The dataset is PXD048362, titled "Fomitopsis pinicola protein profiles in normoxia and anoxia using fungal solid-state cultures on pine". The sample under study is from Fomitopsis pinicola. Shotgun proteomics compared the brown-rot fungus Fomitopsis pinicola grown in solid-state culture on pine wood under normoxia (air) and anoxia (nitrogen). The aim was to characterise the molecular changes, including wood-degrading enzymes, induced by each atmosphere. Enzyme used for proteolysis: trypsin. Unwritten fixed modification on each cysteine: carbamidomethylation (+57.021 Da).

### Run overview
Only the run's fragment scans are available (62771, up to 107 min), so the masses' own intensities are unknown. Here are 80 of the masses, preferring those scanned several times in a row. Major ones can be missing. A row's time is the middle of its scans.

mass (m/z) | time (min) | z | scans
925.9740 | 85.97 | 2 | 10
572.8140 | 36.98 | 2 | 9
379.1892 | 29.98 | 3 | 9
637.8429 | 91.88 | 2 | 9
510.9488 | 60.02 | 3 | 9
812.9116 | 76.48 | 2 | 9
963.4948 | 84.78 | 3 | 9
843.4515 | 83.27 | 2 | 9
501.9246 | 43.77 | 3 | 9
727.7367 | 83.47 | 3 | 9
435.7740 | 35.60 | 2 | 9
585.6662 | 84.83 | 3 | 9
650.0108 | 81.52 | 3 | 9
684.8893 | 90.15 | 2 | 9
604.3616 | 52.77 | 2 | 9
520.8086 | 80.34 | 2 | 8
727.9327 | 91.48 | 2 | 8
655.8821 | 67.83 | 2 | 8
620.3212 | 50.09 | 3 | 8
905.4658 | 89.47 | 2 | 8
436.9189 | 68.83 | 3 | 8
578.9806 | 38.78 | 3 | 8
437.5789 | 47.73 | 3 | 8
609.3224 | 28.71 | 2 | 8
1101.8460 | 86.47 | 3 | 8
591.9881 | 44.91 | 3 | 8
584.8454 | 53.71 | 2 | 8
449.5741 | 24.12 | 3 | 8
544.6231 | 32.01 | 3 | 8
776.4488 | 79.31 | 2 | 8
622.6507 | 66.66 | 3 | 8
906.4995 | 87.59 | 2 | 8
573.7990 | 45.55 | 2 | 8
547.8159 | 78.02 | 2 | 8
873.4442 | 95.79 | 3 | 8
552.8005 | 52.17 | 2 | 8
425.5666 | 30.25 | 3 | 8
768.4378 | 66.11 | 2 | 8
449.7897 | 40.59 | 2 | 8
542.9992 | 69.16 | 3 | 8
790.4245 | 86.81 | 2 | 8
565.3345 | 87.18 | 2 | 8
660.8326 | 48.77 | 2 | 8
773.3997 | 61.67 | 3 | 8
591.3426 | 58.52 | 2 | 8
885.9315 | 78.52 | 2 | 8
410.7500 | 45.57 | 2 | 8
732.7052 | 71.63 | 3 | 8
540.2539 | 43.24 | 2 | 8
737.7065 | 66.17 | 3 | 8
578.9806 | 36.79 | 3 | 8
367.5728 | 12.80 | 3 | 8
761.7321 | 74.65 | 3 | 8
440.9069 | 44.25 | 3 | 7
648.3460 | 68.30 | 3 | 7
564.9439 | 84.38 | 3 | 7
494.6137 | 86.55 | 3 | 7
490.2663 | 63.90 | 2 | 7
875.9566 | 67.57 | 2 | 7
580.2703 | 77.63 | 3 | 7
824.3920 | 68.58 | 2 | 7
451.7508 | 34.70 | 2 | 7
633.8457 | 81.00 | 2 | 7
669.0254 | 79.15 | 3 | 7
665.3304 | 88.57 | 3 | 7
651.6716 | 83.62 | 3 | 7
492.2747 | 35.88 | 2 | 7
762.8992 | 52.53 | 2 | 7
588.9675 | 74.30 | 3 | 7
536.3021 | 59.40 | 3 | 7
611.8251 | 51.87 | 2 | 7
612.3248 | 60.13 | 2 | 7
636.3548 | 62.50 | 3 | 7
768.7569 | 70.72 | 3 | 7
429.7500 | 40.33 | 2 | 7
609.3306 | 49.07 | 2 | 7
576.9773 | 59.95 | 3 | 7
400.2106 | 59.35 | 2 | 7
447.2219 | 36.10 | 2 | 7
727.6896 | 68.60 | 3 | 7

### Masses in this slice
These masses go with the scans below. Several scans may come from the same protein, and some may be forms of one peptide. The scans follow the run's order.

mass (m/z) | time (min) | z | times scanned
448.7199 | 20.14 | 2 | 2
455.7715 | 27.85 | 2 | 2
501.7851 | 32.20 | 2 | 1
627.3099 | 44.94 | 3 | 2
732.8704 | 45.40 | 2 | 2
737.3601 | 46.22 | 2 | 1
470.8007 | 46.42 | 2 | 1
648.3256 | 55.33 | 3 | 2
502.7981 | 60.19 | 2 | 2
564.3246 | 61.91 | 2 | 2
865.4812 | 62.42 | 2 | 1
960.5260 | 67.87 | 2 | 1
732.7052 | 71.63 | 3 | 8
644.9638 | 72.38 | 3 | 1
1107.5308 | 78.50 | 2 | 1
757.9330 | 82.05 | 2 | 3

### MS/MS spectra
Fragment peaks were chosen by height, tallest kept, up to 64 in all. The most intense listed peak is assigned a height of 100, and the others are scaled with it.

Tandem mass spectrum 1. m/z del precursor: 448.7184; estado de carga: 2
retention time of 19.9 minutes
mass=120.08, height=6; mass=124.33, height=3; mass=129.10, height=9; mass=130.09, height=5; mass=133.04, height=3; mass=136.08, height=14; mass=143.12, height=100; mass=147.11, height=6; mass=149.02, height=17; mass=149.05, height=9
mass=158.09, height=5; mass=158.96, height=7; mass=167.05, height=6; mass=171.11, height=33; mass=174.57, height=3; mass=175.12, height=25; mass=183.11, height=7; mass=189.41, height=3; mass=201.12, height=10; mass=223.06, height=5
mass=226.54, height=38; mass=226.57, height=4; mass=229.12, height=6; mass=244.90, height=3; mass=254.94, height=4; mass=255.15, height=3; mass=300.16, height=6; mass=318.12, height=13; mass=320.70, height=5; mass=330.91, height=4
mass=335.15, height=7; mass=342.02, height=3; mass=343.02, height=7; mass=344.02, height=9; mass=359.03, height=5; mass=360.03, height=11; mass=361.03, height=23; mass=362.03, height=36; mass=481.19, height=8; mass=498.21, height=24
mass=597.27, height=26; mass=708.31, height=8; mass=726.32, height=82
Possible identities:
1) AVEVYCR (confidence 0.99)
Assigned peaks: 175.12 (y1), 335.15 (y2), 498.21 (y3), 597.27 (y4), 726.32 (y5), 171.11 (b2), 300.16 (b3), 158.09 (y1-NH3), 318.12 (y2-NH3), 481.19 (y3-NH3), 708.31 (y5-H2O), 143.12 (a2), 201.12 (internal VE-CO), 229.12 (internal VE), 133.04 (imm. C(cam)), 136.08 (imm. Y)

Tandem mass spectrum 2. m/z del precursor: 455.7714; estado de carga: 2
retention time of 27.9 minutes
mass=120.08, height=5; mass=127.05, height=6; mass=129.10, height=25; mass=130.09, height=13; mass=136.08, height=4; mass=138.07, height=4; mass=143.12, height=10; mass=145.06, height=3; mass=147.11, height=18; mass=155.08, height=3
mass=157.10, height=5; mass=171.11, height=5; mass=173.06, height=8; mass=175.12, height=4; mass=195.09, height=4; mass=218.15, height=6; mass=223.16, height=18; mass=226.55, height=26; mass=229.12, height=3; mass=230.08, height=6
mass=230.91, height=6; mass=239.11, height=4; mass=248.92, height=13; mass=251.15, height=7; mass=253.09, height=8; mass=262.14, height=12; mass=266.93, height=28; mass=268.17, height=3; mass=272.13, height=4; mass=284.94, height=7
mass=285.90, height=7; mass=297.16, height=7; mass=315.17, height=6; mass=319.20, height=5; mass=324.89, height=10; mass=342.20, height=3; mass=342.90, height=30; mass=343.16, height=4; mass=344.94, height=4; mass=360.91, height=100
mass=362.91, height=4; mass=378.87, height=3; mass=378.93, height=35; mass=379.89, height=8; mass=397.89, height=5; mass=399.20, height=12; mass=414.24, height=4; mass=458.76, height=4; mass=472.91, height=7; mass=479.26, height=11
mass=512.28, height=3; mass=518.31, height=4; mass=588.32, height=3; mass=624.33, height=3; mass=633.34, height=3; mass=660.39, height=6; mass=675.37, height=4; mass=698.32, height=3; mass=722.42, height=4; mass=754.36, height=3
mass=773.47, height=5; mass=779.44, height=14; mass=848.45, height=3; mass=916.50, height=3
Possible identities:
1) HIDLLTAK (confidence 0.99)
Assigned peaks: 147.11 (y1), 218.15 (y2), 319.20 (y3), 660.39 (y6), 773.47 (y7), 251.15 (b2), 479.26 (b4), 129.10 (y1-H2O), 130.09 (y1-NH3), 223.16 (a2)

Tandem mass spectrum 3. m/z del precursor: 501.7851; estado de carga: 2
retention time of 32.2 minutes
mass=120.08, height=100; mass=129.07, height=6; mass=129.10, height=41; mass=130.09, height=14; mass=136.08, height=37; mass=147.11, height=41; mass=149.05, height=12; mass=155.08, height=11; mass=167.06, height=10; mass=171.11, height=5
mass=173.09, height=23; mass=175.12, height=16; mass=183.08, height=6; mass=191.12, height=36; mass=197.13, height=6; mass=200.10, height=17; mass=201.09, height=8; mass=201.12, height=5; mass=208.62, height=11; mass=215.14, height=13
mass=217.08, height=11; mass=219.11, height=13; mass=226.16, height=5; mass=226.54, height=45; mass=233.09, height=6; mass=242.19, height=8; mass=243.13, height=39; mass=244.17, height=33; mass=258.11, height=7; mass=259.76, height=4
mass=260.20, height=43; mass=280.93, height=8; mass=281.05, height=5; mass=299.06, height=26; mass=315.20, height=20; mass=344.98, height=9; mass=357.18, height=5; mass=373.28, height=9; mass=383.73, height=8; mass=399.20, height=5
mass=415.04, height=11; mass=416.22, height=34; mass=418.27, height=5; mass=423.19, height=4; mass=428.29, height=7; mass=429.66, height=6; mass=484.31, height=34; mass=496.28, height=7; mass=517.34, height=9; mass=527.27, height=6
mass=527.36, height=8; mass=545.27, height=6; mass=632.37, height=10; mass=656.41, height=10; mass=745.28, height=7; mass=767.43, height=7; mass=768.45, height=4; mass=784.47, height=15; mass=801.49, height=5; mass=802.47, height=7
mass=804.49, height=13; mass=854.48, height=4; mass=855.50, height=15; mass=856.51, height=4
Possible identities:
1) FAQEVIAPK (confidence 0.99)
Assigned peaks: 147.11 (y1), 244.17 (y2), 315.20 (y3), 428.29 (y4), 527.36 (y5), 784.47 (y7), 855.50 (y8), 219.11 (b2), 129.10 (y1-H2O), 130.09 (y1-NH3), 226.16 (y2-H2O), 767.43 (y7-NH3), 383.73 (y7-H2O(2+)), 191.12 (a2), 357.18 (internal QEV), 120.08 (imm. F)

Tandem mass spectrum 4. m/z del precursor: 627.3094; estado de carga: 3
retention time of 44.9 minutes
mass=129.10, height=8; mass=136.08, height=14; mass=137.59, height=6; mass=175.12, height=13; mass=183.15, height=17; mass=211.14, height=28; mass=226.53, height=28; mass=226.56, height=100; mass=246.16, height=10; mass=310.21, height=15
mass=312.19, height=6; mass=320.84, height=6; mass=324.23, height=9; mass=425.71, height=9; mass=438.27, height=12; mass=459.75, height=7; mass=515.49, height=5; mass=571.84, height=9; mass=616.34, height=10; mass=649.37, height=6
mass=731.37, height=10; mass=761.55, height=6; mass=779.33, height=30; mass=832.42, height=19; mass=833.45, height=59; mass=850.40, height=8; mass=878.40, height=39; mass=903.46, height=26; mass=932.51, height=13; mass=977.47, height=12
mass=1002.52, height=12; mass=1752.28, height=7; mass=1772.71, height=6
Possible identities:
1) DSGRAEYVVATDEQALR (confidence 0.90)
Assigned peaks: 175.12 (y1), 616.34 (y5), 731.37 (y6), 832.42 (y7), 903.46 (y8), 1002.52 (y9), 779.33 (b7), 878.40 (b8), 977.47 (b9), 850.40 (a8), 136.08 (imm. Y)

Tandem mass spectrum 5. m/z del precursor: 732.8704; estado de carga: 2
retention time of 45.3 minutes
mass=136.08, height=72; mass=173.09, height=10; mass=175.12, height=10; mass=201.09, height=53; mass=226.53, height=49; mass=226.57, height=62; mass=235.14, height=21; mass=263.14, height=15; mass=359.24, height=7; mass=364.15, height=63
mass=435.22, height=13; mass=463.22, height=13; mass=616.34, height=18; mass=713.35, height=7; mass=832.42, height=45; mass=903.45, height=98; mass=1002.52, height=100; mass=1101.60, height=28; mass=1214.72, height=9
Compared with scan 4, the neutral mass is about 415.18 Da lighter. Shared peaks include that scan's y1, y5, y7, y8 and y9. Moved by the same mass: scan 4's b7 to 364.15 (b3 here), b8 to 463.22 (b4 here).
Possible identities:
1) AEYVVATDEQALR (confidence 0.99)
Assigned peaks: 175.12 (y1), 359.24 (y3), 616.34 (y5), 832.42 (y7), 903.45 (y8), 1002.52 (y9), 1101.60 (y10), 201.09 (b2), 364.15 (b3), 463.22 (b4), 713.35 (y6-H2O), 173.09 (a2), 435.22 (a4), 235.14 (internal YV-CO), 263.14 (internal YV), 136.08 (imm. Y)

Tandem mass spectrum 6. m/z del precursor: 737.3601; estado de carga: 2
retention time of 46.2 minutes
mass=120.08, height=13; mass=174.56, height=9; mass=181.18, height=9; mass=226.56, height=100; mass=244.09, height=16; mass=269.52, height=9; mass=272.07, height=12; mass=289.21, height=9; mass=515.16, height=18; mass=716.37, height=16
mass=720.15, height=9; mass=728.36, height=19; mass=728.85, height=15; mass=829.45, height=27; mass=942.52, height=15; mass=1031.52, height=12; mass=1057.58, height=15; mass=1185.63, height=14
Possible identities:
1) QCQDLLENNLAR (confidence 0.90)
Assigned peaks: 716.37 (y6), 829.45 (y7), 942.52 (y8), 1057.58 (y9), 1185.63 (y10), 272.07 (b2-NH3), 515.16 (b4-NH3), 728.36 (parent-H2O(2+)), 728.85 (parent-NH3(2+)), 244.09 (internal QD)

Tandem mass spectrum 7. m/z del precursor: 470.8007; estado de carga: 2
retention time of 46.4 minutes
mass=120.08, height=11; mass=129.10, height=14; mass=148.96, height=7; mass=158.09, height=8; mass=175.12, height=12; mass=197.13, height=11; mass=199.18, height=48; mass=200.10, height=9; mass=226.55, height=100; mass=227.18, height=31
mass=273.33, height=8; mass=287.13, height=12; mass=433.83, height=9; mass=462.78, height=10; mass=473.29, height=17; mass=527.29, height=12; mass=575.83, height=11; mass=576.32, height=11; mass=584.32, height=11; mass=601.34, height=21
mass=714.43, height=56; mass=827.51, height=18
Possible identities:
1) ILLQQIGR (confidence 0.99)
Assigned peaks: 175.12 (y1), 473.29 (y4), 601.34 (y5), 714.43 (y6), 827.51 (y7), 227.18 (b2), 158.09 (y1-NH3), 584.32 (y5-NH3), 199.18 (a2)

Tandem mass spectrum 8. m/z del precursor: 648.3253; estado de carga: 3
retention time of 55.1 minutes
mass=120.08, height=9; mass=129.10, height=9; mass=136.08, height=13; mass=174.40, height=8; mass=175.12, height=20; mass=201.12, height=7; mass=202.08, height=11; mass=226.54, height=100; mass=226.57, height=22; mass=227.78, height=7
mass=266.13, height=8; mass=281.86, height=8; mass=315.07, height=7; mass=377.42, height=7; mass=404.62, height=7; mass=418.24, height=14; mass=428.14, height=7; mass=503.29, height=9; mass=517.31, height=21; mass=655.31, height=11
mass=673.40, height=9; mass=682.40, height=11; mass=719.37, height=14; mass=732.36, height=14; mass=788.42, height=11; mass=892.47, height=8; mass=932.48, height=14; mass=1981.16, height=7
Possible identities:
1) QHFELVADAGSDGVVVGSR (confidence 0.90)
Assigned peaks: 175.12 (y1), 418.24 (y4), 517.31 (y5), 673.40 (y7), 788.42 (y8), 932.48 (y10), 266.13 (b2), 655.31 (b5), 120.08 (imm. F)

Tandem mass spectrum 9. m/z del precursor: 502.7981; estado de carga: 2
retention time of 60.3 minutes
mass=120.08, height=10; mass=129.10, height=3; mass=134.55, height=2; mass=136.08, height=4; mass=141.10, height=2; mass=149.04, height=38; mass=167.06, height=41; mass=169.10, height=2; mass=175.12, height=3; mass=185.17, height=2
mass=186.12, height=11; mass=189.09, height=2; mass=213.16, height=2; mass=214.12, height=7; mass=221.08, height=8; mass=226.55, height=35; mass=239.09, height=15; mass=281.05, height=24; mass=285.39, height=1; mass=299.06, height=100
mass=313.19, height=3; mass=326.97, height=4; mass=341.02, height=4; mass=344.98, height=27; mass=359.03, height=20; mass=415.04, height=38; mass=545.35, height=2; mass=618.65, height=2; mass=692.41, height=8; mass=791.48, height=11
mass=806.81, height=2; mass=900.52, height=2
Possible identities:
1) NVVFIISGR (confidence 0.90)
Assigned peaks: 175.12 (y1), 545.35 (y5), 692.41 (y6), 791.48 (y7), 214.12 (b2), 313.19 (b3), 186.12 (a2), 120.08 (imm. F)

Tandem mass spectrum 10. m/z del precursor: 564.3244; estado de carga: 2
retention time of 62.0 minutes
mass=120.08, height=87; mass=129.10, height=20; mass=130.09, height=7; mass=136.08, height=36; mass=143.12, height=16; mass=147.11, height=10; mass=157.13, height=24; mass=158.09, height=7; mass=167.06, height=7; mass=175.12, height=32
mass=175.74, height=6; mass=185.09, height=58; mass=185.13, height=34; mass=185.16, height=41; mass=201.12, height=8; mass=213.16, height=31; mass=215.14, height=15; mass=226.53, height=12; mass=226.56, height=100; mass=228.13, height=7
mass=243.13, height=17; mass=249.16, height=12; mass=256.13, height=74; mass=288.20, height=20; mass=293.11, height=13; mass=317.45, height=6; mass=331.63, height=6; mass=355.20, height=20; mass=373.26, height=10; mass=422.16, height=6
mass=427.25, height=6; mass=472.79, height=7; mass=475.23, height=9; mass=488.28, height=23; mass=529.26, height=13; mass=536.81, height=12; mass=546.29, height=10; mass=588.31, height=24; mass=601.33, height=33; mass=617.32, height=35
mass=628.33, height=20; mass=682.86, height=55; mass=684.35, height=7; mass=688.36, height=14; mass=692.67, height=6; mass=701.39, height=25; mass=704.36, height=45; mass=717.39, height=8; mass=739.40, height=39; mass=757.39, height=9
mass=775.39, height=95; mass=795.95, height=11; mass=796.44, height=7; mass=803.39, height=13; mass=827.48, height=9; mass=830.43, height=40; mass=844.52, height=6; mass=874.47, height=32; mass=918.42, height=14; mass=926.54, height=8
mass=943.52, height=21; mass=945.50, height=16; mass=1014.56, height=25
Possible identities:
1) IAIEILNEGR (confidence 0.99)
Assigned peaks: 175.12 (y1), 475.23 (y4), 588.31 (y5), 701.39 (y6), 830.43 (y7), 943.52 (y8), 1014.56 (y9), 185.13 (b2), 427.25 (b4), 158.09 (y1-NH3), 157.13 (a2)
Probable co-eluting peptide: KAVDDVFDDAEDVVR [z=3] - 488.28 (y4), 617.32 (y5), 628.33 (b6), 688.36 (y6), 803.39 (y7), 918.42 (y8)

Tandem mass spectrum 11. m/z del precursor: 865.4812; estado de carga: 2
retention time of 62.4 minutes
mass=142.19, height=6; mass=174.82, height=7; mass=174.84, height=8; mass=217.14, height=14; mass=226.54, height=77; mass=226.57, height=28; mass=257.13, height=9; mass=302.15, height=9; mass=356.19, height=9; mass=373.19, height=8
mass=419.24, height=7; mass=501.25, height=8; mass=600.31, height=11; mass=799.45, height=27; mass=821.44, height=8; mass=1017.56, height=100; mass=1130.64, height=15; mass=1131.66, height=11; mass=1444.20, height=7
Possible identities:
1) MLGAQVIPVTSGSQTLK (confidence 0.90)
Assigned peaks: 821.44 (y8), 1017.56 (y10), 1130.64 (y11), 302.15 (b3), 373.19 (b4), 501.25 (b5), 600.31 (b6), 217.14 (a2), 257.13 (internal GAQ), 356.19 (internal GAQV)

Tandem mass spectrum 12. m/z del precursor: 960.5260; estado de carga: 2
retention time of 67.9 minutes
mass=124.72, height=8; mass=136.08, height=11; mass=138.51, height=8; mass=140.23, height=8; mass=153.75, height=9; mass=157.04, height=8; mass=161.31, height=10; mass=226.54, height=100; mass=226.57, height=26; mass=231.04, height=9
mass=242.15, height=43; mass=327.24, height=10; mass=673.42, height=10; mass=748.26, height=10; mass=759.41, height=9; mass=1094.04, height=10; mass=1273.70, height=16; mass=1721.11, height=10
Possible identities:
1) IGAIYEGTSNIQLQTIAK (confidence 0.60)
Assigned peaks: 673.42 (y6), 1273.70 (y12), 242.15 (b3), 136.08 (imm. Y)

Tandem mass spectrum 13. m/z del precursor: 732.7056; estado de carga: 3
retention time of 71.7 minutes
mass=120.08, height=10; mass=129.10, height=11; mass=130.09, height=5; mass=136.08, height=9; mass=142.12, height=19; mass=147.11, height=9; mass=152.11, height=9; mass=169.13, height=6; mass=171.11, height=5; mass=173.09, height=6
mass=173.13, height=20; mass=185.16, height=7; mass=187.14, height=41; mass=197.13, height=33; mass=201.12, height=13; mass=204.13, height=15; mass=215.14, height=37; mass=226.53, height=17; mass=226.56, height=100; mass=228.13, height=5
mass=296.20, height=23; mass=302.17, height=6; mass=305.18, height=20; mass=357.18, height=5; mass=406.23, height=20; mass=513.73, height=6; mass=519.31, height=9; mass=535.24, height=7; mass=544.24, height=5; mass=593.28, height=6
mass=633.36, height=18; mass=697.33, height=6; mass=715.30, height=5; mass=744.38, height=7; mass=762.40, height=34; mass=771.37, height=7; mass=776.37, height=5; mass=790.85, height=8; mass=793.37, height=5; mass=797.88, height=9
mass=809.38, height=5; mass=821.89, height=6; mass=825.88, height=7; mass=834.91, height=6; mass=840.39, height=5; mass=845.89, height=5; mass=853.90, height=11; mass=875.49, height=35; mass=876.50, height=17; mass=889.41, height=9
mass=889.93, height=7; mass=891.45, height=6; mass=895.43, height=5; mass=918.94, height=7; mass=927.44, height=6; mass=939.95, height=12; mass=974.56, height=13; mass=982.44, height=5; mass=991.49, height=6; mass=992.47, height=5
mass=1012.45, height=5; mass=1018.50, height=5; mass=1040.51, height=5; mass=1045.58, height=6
Possible identities: none found

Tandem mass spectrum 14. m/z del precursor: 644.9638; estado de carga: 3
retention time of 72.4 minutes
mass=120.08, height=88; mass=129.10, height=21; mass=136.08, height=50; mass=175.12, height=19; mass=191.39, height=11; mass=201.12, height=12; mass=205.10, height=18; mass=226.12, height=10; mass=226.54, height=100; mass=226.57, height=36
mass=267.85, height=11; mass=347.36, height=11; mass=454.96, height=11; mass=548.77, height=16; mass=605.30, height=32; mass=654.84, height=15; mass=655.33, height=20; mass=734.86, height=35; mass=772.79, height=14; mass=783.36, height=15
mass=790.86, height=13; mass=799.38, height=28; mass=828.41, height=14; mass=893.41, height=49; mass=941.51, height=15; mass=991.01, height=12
Possible identities:
1) FGMECVIYMGAEDVRR (confidence 0.99)
Assigned peaks: 175.12 (y1), 548.77 (y9(2+)), 605.30 (y10(2+)), 654.84 (y11(2+)), 734.86 (y12(2+)), 799.38 (y13(2+)), 893.41 (y15(2+)), 205.10 (b2), 790.86 (y13-NH3(2+)), 120.08 (imm. F), 136.08 (imm. Y)

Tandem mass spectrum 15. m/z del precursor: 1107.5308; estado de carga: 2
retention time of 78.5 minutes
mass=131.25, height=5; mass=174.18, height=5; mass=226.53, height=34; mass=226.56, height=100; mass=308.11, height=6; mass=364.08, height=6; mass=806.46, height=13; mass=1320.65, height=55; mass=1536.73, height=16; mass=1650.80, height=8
Possible identities:
1) LGSFCLSEPASGSDAFALQTR (confidence 0.60)
Assigned peaks: 806.46 (y7), 1320.65 (y13), 1536.73 (y15)

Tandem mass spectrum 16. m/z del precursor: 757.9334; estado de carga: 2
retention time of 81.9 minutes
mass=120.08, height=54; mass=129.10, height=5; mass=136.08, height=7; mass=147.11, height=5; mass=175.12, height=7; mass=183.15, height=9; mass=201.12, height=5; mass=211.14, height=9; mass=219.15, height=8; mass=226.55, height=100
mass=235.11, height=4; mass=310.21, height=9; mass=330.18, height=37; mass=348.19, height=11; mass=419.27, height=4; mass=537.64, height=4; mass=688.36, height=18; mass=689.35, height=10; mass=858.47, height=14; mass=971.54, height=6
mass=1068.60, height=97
Possible identities:
1) LSFVPLVAPVTSER (confidence 0.99)
Assigned peaks: 175.12 (y1), 688.36 (y6), 858.47 (y8), 1068.60 (y10), 201.12 (b2), 348.19 (b3), 330.18 (b3-H2O), 183.15 (internal PL-CO), 211.14 (internal PL), 235.11 (internal SF), 310.21 (internal VPL), 120.08 (imm. F)

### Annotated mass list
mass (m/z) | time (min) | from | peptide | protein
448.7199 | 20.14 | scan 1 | AVEVYCR | Tryptophan synthase (S8G197)
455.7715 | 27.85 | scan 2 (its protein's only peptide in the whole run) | HIDLLTAK | type I protein arginine methyltransferase (A0A165SJK9) (rests on one peptide)
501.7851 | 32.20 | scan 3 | FAQEVIAPK | Short/branched chain specific acyl-CoA dehydrogenase, mitochondrial (S8F286)
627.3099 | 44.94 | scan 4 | DSGRAEYVVATDEQALR | Tryptophan synthase (S8G197)
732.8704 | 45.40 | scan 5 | AEYVVATDEQALR | Tryptophan synthase (S8G197)
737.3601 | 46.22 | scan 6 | QCQDLLENNLAR | Uncharacterized protein (S8DZ55)
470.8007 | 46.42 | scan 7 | ILLQQIGR | Uncharacterized protein (S8DZ55)
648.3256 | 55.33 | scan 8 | QHFELVADAGSDGVVVGSR | Tryptophan synthase (S8G197)
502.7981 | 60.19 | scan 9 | NVVFIISGR | Uncharacterized protein (S8DZ55)
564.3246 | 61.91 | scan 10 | IAIEILNEGR | Short/branched chain specific acyl-CoA dehydrogenase, mitochondrial (S8F286)
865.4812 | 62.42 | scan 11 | MLGAQVIPVTSGSQTLK | Tryptophan synthase (S8G197)
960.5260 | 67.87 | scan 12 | IGAIYEGTSNIQLQTIAK (uncertain) | Short/branched chain specific acyl-CoA dehydrogenase, mitochondrial (S8F286), if the peptide is right
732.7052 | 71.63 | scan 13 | not assigned | -
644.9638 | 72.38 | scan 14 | FGMECVIYMGAEDVRR | Tryptophan synthase (S8G197)
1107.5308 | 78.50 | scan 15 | LGSFCLSEPASGSDAFALQTR (uncertain) | Short/branched chain specific acyl-CoA dehydrogenase, mitochondrial (S8F286), if the peptide is right
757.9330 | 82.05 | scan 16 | LSFVPLVAPVTSER | Tryptophan synthase (S8G197)

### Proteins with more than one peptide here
- Scans 1, 4, 5, 8, 11, 14 and 16: 7 peptides of Tryptophan synthase (FOMPIDRAFT_1022172, S8G197, Fomitopsis schrenkii). These scans cover residues 91-104, 163-181, 197-203, 363-378, 388-404 and 555-571 of its 641 residues.
- Scans 3 and 10: 2 peptides of Short/branched chain specific acyl-CoA dehydrogenase, mitochondrial (FOMPIDRAFT_1131568, S8F286, Fomitopsis schrenkii). These scans cover residues 56-64 and 269-278 of its 417 residues. Scans 12 and 15 may belong here too.
- Scans 6, 7 and 9: 3 peptides of Uncharacterized protein (FOMPIDRAFT_130079, S8DZ55, Fomitopsis schrenkii). These scans cover residues 600-607, 671-679 and 768-779 of its 918 residues.